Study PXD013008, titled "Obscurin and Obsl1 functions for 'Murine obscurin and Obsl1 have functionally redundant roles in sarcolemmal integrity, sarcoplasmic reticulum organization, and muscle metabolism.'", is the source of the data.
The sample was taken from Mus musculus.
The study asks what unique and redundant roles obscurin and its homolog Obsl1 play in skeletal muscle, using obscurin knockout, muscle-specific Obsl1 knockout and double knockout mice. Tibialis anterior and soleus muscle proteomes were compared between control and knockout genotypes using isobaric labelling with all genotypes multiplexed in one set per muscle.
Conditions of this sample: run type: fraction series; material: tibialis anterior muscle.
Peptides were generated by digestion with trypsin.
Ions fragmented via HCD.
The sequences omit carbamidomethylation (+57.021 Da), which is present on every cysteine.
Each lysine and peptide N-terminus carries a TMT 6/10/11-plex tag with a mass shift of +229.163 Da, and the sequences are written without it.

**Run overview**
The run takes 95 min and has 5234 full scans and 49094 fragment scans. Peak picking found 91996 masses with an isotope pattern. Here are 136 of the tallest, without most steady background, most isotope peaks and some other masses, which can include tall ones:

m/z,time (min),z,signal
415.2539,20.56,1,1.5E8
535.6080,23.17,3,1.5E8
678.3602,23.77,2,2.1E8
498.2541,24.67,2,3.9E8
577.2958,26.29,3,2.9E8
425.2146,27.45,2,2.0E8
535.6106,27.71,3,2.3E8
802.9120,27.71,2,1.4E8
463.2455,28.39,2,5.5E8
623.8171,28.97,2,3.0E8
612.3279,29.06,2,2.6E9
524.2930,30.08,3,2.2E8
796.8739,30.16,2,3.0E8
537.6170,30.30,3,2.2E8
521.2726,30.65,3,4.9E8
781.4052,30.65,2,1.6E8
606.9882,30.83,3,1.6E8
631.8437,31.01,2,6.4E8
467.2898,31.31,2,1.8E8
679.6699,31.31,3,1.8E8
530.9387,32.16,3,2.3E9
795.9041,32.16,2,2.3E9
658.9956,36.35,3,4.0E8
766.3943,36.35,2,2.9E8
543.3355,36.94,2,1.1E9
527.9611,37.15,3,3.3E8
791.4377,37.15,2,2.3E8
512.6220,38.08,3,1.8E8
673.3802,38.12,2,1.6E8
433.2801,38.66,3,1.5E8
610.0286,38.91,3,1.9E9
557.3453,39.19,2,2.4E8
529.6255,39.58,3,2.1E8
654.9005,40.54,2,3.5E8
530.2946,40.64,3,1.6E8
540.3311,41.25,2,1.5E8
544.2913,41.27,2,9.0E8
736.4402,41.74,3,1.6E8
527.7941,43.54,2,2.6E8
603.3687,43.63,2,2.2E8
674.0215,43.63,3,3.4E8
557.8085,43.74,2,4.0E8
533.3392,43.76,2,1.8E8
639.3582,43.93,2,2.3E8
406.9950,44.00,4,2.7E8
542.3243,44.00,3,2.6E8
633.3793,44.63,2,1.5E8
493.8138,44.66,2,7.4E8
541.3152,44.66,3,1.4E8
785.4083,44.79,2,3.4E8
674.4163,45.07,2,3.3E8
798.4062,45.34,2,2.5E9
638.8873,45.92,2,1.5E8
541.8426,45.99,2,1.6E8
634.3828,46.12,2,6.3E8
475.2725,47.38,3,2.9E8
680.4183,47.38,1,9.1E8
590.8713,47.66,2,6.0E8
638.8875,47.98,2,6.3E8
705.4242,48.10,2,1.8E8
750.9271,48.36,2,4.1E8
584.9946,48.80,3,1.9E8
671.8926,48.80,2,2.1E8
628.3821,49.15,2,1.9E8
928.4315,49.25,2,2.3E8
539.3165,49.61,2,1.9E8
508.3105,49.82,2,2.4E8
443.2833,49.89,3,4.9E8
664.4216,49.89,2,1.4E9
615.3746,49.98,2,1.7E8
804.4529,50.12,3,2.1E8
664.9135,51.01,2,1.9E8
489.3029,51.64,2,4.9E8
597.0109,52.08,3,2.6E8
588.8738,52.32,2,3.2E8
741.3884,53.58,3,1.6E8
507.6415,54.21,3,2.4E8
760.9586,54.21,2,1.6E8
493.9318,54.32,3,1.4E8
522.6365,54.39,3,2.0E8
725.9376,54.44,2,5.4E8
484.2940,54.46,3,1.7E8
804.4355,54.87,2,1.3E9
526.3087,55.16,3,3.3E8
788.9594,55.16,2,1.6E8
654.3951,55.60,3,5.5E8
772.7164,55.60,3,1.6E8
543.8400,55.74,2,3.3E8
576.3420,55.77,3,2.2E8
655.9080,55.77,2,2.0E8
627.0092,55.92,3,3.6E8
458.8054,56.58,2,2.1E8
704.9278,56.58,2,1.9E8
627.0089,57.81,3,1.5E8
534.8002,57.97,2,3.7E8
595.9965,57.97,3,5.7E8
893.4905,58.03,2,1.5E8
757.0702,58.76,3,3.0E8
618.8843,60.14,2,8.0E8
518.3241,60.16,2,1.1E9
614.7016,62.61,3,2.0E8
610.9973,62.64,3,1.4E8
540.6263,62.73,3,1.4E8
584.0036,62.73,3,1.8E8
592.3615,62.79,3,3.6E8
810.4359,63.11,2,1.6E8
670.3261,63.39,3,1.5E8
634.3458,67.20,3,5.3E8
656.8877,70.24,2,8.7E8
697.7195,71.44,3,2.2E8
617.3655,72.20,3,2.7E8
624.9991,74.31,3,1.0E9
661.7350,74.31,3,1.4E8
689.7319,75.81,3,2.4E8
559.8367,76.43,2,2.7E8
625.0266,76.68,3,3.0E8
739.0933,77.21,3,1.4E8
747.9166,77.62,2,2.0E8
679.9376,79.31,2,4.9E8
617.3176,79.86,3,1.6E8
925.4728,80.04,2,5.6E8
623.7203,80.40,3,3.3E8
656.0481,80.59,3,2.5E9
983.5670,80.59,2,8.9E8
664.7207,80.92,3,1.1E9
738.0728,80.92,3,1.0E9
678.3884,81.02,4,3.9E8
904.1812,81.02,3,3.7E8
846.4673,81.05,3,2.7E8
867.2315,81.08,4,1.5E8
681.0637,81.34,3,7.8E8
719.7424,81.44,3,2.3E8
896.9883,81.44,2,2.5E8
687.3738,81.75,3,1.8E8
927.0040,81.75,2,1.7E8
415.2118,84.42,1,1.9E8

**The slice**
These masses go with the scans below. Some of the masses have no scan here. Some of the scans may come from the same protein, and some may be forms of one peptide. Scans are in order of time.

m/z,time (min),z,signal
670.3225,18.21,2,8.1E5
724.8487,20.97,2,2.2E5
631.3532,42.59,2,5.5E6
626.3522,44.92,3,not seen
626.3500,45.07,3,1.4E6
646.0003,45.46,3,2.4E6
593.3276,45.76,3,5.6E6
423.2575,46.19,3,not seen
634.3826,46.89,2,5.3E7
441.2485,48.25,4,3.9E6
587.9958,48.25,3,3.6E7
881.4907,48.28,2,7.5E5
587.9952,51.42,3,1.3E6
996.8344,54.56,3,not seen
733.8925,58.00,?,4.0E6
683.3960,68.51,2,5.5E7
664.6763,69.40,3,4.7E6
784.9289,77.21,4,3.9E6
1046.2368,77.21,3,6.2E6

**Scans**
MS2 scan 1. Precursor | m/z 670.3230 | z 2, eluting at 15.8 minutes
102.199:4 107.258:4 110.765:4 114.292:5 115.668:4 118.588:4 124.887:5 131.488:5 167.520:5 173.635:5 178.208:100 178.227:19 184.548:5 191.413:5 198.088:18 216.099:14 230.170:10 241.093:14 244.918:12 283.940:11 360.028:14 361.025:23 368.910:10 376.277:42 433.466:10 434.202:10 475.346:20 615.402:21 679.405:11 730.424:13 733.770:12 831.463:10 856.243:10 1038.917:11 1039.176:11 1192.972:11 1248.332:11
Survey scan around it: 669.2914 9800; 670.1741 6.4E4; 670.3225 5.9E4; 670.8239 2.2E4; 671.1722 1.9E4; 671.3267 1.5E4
Best match: unidentified

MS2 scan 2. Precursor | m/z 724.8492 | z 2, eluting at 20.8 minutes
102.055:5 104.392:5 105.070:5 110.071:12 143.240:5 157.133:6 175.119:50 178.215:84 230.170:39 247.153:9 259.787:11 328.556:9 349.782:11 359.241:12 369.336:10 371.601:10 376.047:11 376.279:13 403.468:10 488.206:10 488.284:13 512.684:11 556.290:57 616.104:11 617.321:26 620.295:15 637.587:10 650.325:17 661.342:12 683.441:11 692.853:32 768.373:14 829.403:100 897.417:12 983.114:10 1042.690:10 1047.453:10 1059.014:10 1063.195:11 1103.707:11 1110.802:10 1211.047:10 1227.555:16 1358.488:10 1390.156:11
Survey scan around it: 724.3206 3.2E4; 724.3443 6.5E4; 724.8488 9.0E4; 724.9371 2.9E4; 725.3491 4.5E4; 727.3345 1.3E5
Best match: M[Oxidation]QDPDEEALR
Probability correct: 0.99
From: LIM domain-binding protein 3 (Ldb3, Q9JKS4)
Labelled peaks: 102.055 is immonium E; 175.119 is y1; 230.170 is tag ion; 359.241 is y3; 488.284 is y4; 556.290 is b3-CH4SO; 617.321 is y5; 620.295 is b3; 692.853 is parent-CH4SO(2+); 768.373 is b5-CH4SO; 829.403 is y7; 897.417 is b6-CH4SO

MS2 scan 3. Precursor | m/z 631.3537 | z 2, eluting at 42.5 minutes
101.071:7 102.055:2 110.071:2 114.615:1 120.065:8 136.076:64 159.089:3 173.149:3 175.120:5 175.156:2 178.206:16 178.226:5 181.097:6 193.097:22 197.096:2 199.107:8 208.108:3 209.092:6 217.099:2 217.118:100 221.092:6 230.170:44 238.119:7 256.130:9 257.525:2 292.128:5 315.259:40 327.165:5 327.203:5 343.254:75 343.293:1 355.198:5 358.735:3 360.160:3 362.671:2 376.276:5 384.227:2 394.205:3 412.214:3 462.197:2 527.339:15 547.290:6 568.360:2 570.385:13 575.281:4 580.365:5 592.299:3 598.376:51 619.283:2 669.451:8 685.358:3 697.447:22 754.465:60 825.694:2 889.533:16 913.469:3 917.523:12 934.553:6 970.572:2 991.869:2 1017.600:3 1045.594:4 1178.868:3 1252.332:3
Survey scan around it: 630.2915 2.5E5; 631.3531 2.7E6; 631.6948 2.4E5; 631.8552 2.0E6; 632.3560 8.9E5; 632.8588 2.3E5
Best match: IPSAVGYQPT
Probability correct: 0.99
From: ATP synthase F(1) complex catalytic subunit beta, mitochondrial (Atp5f1b, P56480)
Labelled peaks: 101.071 is immonium Q; 102.055 is y1-H2O; 120.065 is y1; 136.076 is immonium Y; 193.097 is GY-CO internal; 199.107 is y2-H2O; 217.118 is y2; 221.092 is GY internal; 230.170 is tag ion; 238.119 is PSA-H2O internal; 256.130 is PSA internal; 292.128 is YQ internal; 315.259 is a1; 327.165 is y3-H2O; 343.254 is b1; 355.198 is PSAV internal; 527.339 is b3; 570.385 is a4; 575.281 is PSAVGY internal; 580.365 is b4-H2O; 598.376 is b4; 669.451 is a5; 697.447 is b5; 754.465 is b6; 889.533 is a7; 917.523 is b7; 1017.600 is a8; 1045.594 is b8

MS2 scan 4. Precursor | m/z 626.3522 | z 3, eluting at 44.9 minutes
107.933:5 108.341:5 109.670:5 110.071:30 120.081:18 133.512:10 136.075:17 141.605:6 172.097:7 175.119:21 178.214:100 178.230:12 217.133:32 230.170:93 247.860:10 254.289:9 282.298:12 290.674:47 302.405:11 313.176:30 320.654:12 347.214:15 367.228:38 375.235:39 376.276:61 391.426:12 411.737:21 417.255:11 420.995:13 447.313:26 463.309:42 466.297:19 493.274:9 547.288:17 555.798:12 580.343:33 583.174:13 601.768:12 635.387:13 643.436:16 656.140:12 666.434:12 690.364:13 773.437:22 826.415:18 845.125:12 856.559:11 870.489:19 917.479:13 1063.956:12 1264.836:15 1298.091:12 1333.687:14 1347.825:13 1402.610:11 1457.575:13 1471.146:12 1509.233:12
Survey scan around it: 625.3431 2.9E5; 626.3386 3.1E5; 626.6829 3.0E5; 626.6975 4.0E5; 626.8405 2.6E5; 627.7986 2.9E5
Best match: HVNLEGQPFYSK
Probability correct: 0.99
From: LIM domain-binding protein 3 (Ldb3, Q9JKS4)
Labelled peaks: 110.071 is immonium H; 120.081 is immonium F; 136.075 is immonium Y; 230.170 is tag ion; 290.674 is b3(2+); 347.214 is b4(2+); 367.228 is b1; 376.276 is y1; 411.737 is b5(2+); 463.309 is y2; 466.297 is b2; 580.343 is b3; 773.437 is y4; 870.489 is y5

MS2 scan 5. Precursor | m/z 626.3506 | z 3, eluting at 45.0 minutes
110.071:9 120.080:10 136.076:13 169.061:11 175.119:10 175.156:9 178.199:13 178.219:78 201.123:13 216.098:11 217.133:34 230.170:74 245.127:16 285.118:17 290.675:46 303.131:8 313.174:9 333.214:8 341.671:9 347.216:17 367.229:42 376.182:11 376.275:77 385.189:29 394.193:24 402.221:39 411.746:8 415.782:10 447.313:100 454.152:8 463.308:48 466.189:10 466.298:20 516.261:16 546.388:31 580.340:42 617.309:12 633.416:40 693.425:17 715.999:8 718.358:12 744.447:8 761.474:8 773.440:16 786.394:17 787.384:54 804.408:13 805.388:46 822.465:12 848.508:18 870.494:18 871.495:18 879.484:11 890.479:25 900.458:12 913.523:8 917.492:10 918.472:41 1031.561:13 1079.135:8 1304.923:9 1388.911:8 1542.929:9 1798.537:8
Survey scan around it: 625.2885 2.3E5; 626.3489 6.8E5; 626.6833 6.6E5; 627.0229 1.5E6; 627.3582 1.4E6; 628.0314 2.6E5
Same precursor as scan 4 and at about the same time. The peaks in common include scan 4's b2, b3, b3(2+), b4(2+), y1, y2, y4 and y5.
Best match: HVNLEGQPFYSK
Probability correct: 0.99
From: LIM domain-binding protein 3 (Ldb3, Q9JKS4)
Labelled peaks: 110.071 is immonium H; 120.080 is immonium F; 136.076 is immonium Y; 230.170 is tag ion; 290.675 is b3(2+); 347.216 is b4(2+); 367.229 is b1; 376.275 is y1; 463.308 is y2; 466.298 is b2; 580.340 is b3; 693.425 is b4; 773.440 is y4; 822.465 is b5; 870.494 is y5; 871.495 is y5 isotope; 879.484 is b6

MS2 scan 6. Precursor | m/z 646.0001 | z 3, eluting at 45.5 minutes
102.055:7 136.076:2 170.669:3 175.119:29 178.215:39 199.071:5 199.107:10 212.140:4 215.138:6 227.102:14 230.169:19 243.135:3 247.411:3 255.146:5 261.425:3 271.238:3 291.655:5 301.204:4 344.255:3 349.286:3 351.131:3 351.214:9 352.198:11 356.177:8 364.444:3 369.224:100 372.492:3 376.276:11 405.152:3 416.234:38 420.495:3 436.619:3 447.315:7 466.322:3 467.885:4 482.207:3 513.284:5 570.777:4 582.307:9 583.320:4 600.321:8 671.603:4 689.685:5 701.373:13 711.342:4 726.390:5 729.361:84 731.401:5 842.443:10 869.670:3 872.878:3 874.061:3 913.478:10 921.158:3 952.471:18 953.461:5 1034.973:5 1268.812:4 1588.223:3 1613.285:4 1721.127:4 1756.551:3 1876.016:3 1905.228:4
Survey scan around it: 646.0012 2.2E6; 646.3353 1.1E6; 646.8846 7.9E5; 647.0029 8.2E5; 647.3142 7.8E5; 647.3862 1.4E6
Best match: ADPSELAAPELEDPPR
Probability correct: 0.99
From: Calcium uptake protein 3, mitochondrial (Micu3, Q9CTY5)
Labelled peaks: 102.055 is immonium E; 175.119 is y1; 199.107 is PE-CO internal; 215.138 is EL-CO internal; 227.102 is PE internal; 230.169 is tag ion; 243.135 is EL internal; 255.146 is y2-NH3; 301.204 is b1; 351.214 is y3-H2O; 352.198 is y3-NH3; 369.224 is y3; 416.234 is b2; 513.284 is b3; 582.307 is b4-H2O; 600.321 is b4; 711.342 is b5-H2O; 729.361 is b5; 842.443 is b6; 913.478 is b7; 952.471 is y8

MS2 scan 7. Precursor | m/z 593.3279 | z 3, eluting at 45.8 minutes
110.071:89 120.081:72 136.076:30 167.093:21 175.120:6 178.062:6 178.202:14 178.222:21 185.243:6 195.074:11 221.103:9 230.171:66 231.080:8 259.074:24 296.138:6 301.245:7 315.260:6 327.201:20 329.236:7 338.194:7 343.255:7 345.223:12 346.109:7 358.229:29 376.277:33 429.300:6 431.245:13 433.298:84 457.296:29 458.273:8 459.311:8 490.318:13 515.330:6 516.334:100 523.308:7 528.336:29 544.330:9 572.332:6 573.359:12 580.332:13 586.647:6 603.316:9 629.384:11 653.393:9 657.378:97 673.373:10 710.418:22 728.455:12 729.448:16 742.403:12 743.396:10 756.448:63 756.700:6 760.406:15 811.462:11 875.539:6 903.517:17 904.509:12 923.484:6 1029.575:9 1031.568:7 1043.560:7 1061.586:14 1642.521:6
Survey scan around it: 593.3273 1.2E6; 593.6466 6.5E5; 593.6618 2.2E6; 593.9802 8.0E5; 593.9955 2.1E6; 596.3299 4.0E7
Best match: QVAEVFTGHM[Oxidation]GK
Probability correct: 0.99
From: ATP synthase F(1) complex catalytic subunit beta, mitochondrial (Atp5f1b, P56480)
Labelled peaks: 110.071 is immonium H; 120.081 is immonium F; 230.171 is tag ion; 296.138 is TGH internal; 358.229 is b1; 376.277 is y1; 429.300 is a2; 433.298 is y2; 457.296 is b2; 516.334 is y3-CH4SO; 528.336 is b3; 580.332 is y3; 629.384 is a4; 653.393 is y4-CH4SO; 657.378 is b4; 710.418 is y5-CH4SO; 728.455 is a5; 756.448 is b5; 811.462 is y6-CH4SO; 903.517 is b6; 1061.586 is b8

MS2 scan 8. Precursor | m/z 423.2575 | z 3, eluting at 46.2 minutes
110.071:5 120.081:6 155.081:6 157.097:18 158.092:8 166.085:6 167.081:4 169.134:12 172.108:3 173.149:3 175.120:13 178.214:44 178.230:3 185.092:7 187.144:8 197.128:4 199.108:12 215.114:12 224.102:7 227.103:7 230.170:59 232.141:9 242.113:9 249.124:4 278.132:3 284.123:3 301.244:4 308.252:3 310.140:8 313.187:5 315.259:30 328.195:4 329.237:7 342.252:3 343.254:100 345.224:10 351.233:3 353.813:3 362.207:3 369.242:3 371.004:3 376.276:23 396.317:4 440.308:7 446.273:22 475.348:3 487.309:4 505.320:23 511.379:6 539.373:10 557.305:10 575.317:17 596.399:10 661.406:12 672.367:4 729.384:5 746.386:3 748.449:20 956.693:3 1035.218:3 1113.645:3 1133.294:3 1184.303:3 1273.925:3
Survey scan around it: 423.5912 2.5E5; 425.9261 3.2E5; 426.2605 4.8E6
Best match: IPVGPETLGR
Probability correct: 0.99
From: ATP synthase F(1) complex catalytic subunit beta, mitochondrial (Atp5f1b, P56480)
Labelled peaks: 155.081 is GP internal; 157.097 is VG internal; 158.092 is y1-NH3; 169.134 is PV-CO internal; 175.120 is y1; 197.128 is PV internal; 199.108 is PE-CO internal; 215.114 is y2-NH3; 227.103 is PE internal; 230.170 is tag ion; 232.141 is y2; 284.123 is GPE internal; 315.259 is a1; 328.195 is y3-NH3; 343.254 is b1; 345.224 is y3; 440.308 is b2; 446.273 is y4; 511.379 is a3; 539.373 is b3; 557.305 is y5-H2O; 575.317 is y5; 596.399 is b4; 672.367 is y6; 729.384 is y7

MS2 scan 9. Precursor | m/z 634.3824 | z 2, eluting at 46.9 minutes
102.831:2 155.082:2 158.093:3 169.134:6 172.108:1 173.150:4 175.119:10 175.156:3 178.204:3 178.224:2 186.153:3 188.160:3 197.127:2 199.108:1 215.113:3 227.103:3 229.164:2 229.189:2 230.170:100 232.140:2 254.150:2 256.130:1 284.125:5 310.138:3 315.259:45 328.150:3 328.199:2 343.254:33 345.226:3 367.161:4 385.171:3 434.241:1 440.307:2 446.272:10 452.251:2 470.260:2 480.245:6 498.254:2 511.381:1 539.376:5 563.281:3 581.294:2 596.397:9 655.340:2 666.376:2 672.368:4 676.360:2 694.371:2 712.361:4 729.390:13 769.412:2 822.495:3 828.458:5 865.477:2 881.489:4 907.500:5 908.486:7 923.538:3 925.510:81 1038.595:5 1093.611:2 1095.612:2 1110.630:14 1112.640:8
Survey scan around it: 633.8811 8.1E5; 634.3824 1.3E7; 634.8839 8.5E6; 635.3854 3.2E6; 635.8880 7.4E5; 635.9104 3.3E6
The same neutral mass as scan 8, at another charge. Recurring here: that scan's b3, b4, y1, y2, y3, y4, y6 and y7.
Best match: IPVGPETLGR
Probability correct: 0.99
From: ATP synthase F(1) complex catalytic subunit beta, mitochondrial (Atp5f1b, P56480)
Labelled peaks: 155.082 is GP internal; 158.093 is y1-NH3; 169.134 is PV-CO internal; 175.119 is y1; 197.127 is PV internal; 199.108 is PE-CO internal; 215.113 is y2-NH3; 227.103 is PE internal; 230.170 is tag ion; 232.140 is y2; 254.150 is PVG internal; 284.125 is GPE internal; 310.138 is PET-H2O internal; 315.259 is a1; 328.150 is PET internal; 328.199 is y3-NH3; 343.254 is b1; 345.226 is y3; 385.171 is GPET internal; 440.307 is b2; 446.272 is y4; 480.245 is PVGPE internal; 498.254 is PETLG internal; 511.381 is a3; 539.376 is b3; 581.294 is PVGPET internal; 596.397 is b4; 655.340 is y6-NH3; 672.368 is y6; 712.361 is y7-NH3; 729.390 is y7; 822.495 is b6; 828.458 is y8; 907.500 is y9-H2O; 908.486 is y9-NH3; 923.538 is b7; 925.510 is y9

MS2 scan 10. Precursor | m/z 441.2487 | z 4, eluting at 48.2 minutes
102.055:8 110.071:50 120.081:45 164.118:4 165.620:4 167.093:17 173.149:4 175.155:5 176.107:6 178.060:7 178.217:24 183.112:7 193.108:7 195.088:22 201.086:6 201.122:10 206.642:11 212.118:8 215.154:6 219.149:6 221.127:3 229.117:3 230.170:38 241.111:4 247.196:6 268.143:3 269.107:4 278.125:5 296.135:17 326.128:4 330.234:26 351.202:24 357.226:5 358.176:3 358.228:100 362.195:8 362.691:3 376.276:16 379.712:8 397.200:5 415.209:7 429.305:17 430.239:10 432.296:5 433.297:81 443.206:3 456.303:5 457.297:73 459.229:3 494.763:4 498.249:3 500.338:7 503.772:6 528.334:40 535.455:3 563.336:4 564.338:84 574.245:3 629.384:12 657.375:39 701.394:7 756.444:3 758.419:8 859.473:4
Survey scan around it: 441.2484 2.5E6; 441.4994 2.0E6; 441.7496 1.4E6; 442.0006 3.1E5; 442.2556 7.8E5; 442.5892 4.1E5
Relative to scan 7, the neutral mass is about 16.00 Da lighter. Recurring here: scan 7's b1, b2, b3, b4, b5, y1 and y2. Moved by the same mass: scan 7's y3 to 564.338.
Best match: QVAEVFTGHMGK
Probability correct: 0.99
From: ATP synthase F(1) complex catalytic subunit beta, mitochondrial (Atp5f1b, P56480)
Labelled peaks: 102.055 is immonium E; 110.071 is immonium H; 120.081 is immonium F; 167.093 is GH-CO internal; 195.088 is GH internal; 201.086 is AE internal; 201.122 is EV-CO internal; 229.117 is EV internal; 230.170 is tag ion; 241.111 is HM-CO internal; 269.107 is HM internal; 278.125 is TGH-H2O internal; 296.135 is TGH internal; 326.128 is GHM internal; 330.234 is a1; 351.202 is y4(2+); 358.228 is b1; 376.276 is y1; 379.712 is y5(2+); 429.305 is a2; 430.239 is y6(2+); 433.297 is y2; 443.206 is FTGH internal; 457.297 is b2; 494.763 is y7-H2O(2+); 500.338 is a3; 503.772 is y7(2+); 528.334 is b3; 564.338 is y3; 629.384 is a4; 657.375 is b4; 701.394 is y4; 756.444 is b5; 758.419 is y5; 859.473 is y6

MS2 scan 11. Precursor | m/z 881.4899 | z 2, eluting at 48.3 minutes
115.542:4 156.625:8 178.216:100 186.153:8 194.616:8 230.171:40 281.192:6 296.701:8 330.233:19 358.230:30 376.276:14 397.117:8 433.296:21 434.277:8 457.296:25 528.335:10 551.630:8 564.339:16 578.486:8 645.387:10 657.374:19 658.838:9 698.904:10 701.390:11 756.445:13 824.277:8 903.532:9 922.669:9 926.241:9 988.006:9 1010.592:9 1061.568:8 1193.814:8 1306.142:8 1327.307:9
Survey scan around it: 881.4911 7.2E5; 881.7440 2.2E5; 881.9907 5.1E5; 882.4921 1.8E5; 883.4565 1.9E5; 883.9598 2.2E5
Same neutral mass as scan 10, in a different charge state and at about the same time. The peaks in common include scan 10's b2, b3, b4, b5, y1, y2, y3 and y4.
Best match: QVAEVFTGHMGK
Probability correct: 0.99
From: ATP synthase F(1) complex catalytic subunit beta, mitochondrial (Atp5f1b, P56480)
Labelled peaks: 230.171 is tag ion; 330.233 is a1; 358.230 is b1; 376.276 is y1; 433.296 is y2; 457.296 is b2; 528.335 is b3; 564.339 is y3; 657.374 is b4; 701.390 is y4; 756.445 is b5; 903.532 is b6; 1061.568 is b8

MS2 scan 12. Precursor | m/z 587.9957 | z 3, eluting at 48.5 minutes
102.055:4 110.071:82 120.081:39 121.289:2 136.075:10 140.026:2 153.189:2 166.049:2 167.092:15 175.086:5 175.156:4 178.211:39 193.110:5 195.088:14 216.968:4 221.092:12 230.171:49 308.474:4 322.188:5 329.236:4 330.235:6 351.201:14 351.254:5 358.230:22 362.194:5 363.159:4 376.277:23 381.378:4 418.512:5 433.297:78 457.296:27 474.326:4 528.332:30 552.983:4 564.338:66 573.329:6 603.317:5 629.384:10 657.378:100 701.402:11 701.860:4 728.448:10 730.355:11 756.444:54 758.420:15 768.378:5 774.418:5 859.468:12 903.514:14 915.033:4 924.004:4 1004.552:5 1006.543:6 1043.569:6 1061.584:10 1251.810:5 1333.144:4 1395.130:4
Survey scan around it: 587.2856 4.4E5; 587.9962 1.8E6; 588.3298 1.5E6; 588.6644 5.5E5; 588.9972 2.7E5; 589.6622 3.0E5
The same neutral mass as scan 11, at another charge and at about the same time. Shared peaks include that scan's b4, b5, b6, b8, y1, y2, y3 and y4.
Best match: QVAEVFTGHMGK
Probability correct: 0.99
From: ATP synthase F(1) complex catalytic subunit beta, mitochondrial (Atp5f1b, P56480)
Labelled peaks: 102.055 is immonium E; 110.071 is immonium H; 120.081 is immonium F; 167.092 is GH-CO internal; 195.088 is GH internal; 230.171 is tag ion; 330.235 is a1; 351.201 is y4(2+); 358.230 is b1; 376.277 is y1; 433.297 is y2; 457.296 is b2; 528.332 is b3; 564.338 is y3; 629.384 is a4; 657.378 is b4; 701.402 is y4; 728.448 is a5; 756.444 is b5; 758.420 is y5; 859.468 is y6; 903.514 is b6; 1004.552 is b7; 1006.543 is y7; 1043.569 is b8-H2O; 1061.584 is b8

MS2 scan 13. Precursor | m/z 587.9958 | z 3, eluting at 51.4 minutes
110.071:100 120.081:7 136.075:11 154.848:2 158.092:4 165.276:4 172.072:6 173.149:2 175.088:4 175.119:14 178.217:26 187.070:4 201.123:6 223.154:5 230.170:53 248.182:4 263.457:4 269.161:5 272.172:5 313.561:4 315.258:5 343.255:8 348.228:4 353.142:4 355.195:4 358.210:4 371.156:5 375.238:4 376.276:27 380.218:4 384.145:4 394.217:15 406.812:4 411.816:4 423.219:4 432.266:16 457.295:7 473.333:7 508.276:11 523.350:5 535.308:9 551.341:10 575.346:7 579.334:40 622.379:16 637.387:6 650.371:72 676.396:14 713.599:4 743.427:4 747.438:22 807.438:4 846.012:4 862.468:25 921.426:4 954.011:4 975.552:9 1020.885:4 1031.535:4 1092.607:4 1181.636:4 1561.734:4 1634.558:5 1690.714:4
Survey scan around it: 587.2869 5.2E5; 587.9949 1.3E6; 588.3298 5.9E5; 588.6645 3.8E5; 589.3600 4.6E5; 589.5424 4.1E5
Best match: TTFAHLDATTVLSR
Probability correct: 0.99
From: ATP synthase F(1) complex catalytic subunit beta, mitochondrial (Atp5f1b, P56480)
Labelled peaks: 110.071 is immonium H; 120.081 is immonium F; 158.092 is y1-NH3; 175.119 is y1; 187.070 is DA internal; 201.123 is TV internal; 230.170 is tag ion; 358.210 is y3-NH3; 375.238 is y3; 394.217 is b5(2+); 423.219 is y8-NH3(2+); 432.266 is b2; 508.276 is b7(2+); 551.341 is a3; 575.346 is y5; 579.334 is b3; 622.379 is a4; 650.371 is b4; 676.396 is y6; 747.438 is y7; 862.468 is y8; 975.552 is y9

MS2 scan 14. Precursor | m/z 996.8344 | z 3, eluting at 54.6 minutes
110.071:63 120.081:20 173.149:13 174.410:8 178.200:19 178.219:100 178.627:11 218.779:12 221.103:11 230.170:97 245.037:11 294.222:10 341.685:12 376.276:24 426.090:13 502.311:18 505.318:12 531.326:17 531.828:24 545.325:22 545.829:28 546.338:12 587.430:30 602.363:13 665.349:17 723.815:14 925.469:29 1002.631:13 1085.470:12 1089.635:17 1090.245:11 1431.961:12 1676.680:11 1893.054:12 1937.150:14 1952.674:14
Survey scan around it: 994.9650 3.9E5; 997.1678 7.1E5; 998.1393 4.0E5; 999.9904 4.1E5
Best match: KPFGNSLFHM[Oxidation]EDGEPYCEK
Probability correct: 0.90
From: LIM domain-binding protein 3 (Ldb3, Q9JKS4)
Labelled peaks: 110.071 is immonium H; 120.081 is immonium F; 230.170 is tag ion; 294.222 is b1(2+); 376.276 is y1; 505.318 is y2; 545.325 is b6(2+); 545.829 is b6(2+) isotope; 587.430 is b1; 665.349 is y3; 925.469 is y5; 1002.631 is b5; 1089.635 is b6

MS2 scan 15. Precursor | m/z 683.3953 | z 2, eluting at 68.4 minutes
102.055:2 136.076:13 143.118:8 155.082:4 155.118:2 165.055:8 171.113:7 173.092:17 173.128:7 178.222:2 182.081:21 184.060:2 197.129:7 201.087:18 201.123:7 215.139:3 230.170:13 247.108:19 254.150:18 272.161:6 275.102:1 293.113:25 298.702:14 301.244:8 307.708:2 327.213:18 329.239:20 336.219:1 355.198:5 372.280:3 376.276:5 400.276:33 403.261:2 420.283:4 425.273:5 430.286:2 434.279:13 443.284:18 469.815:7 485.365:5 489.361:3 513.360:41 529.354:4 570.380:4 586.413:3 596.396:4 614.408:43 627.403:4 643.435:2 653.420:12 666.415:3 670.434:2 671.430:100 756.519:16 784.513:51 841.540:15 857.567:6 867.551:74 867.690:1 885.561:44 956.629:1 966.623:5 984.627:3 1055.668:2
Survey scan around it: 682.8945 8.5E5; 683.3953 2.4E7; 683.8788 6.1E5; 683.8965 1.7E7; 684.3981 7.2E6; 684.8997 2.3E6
Best match: VALTGLTVAEY
Probability correct: 0.99
From: ATP synthase F(1) complex catalytic subunit beta, mitochondrial (Atp5f1b, P56480)
Labelled peaks: 102.055 is immonium E; 136.076 is immonium Y; 143.118 is GL-CO internal; 171.113 is GL internal; 173.092 is AE-CO internal; 173.128 is TV-CO internal; 182.081 is y1; 197.129 is LT-H2O internal; 201.087 is AE internal; 201.123 is TV internal; 215.139 is LT internal; 230.170 is tag ion; 254.150 is LTG-H2O internal; 272.161 is LTG internal; 293.113 is y2-H2O; 301.244 is a1; 329.239 is b1; 372.280 is a2; 400.276 is b2; 485.365 is a3; 513.360 is b3; 586.413 is a4; 596.396 is b4-H2O; 614.408 is b4; 643.435 is a5; 653.420 is b5-H2O; 671.430 is b5; 756.519 is a6; 784.513 is b6; 857.567 is a7; 867.551 is b7-H2O; 885.561 is b7; 956.629 is a8; 966.623 is b8-H2O; 984.627 is b8; 1055.668 is b9

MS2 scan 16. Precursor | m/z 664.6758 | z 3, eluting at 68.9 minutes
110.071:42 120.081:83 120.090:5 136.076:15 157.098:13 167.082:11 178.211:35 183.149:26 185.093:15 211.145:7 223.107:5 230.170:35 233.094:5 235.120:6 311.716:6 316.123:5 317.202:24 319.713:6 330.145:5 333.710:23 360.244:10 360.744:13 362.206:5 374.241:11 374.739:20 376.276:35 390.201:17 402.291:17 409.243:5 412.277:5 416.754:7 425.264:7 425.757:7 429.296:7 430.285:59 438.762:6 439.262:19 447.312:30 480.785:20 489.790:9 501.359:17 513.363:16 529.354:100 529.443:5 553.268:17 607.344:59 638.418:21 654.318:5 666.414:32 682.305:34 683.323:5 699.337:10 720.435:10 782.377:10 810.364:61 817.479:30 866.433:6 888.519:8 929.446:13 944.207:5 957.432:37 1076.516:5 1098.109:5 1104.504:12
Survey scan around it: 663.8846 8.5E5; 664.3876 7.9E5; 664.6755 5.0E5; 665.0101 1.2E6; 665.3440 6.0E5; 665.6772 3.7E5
Best match: CYEQFFAPICAK
Probability correct: 0.99
From: LIM domain-binding protein 3 (Ldb3, Q9JKS4)
Labelled peaks: 120.081 is immonium F; 136.076 is immonium Y; 183.149 is PI-CO internal; 211.145 is PI internal; 230.170 is tag ion; 362.206 is a1; 376.276 is y1; 390.201 is b1; 409.243 is y5(2+); 430.285 is y2-NH3; 447.312 is y2; 553.268 is b2; 607.344 is y3; 654.318 is a3; 682.305 is b3; 720.435 is y4; 810.364 is b4; 817.479 is y5; 888.519 is y6; 957.432 is b5; 1104.504 is b6

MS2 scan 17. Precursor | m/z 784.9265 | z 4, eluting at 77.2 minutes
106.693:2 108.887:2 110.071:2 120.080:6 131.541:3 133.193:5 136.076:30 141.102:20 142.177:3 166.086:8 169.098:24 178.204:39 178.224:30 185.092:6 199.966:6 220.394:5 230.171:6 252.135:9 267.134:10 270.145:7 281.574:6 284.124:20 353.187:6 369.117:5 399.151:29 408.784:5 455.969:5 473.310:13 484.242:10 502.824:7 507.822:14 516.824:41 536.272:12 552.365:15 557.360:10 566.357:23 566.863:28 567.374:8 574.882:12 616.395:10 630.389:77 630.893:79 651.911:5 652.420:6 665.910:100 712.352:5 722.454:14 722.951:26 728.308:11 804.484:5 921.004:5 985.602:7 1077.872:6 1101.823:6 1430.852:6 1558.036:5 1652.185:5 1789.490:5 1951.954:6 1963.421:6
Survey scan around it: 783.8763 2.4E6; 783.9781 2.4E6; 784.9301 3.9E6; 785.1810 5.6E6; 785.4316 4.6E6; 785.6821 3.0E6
Best match: KGSITSVQAIYVPADDLTDPAPATTF
Probability correct: 0.90
From: ATP synthase F(1) complex catalytic subunit beta, mitochondrial (Atp5f1b, P56480)
Labelled peaks: 120.080 is immonium F; 136.076 is immonium Y; 141.102 is PA-CO internal; 166.086 is y1; 169.098 is PA internal; 230.171 is tag ion; 252.135 is PAT-H2O internal; 267.134 is y2; 270.145 is PAT internal; 284.124 is PAD internal; 399.151 is PADD internal; 473.310 is b5(2+); 507.822 is b6-H2O(2+); 516.824 is b6(2+); 536.272 is y5; 557.360 is b7-H2O(2+); 566.357 is b7(2+); 566.863 is b7(2+) isotope; 630.389 is b8(2+); 630.893 is b8(2+) isotope; 665.910 is b9(2+); 722.454 is b10(2+)

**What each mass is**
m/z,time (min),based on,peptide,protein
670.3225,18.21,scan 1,no label,-
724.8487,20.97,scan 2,M[Oxidation]QDPDEEALR,Ldb3
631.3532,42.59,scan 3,IPSAVGYQPT,Atp5f1b
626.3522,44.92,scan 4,HVNLEGQPFYSK,Ldb3
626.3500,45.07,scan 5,HVNLEGQPFYSK,Ldb3
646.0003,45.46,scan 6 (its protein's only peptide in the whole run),ADPSELAAPELEDPPR,Micu3 (rests on one peptide)
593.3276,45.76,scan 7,QVAEVFTGHM[Oxidation]GK,Atp5f1b
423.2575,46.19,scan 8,IPVGPETLGR,Atp5f1b
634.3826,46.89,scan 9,IPVGPETLGR,Atp5f1b
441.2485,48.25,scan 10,QVAEVFTGHMGK,Atp5f1b
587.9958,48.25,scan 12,QVAEVFTGHMGK,Atp5f1b
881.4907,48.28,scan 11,QVAEVFTGHMGK,Atp5f1b
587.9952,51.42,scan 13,TTFAHLDATTVLSR,Atp5f1b
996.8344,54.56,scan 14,KPFGNSLFHM[Oxidation]EDGEPYCEK,Ldb3
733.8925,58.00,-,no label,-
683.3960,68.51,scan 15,VALTGLTVAEY,Atp5f1b
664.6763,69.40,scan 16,CYEQFFAPICAK,Ldb3
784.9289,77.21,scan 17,KGSITSVQAIYVPADDLTDPAPATTF,Atp5f1b
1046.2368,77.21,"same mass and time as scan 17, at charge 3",KGSITSVQAIYVPADDLTDPAPATTF,Atp5f1b

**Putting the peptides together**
- Scans 2, 4, 5, 14 and 16: 4 peptides of LIM domain-binding protein 3 (Ldb3, Q9JKS4). These scans cover residues 284-293, 597-608, 637-655 and 697-708 of its 723 residues.
- Scans 3, 7, 8, 9, 10, 11, 12, 13, 15 and 17: 6 peptides of ATP synthase F(1) complex catalytic subunit beta, mitochondrial (Atp5f1b, P56480). These scans cover residues 134-143, 282-292, 325-334, 351-387 and 469-480 of its 529 residues.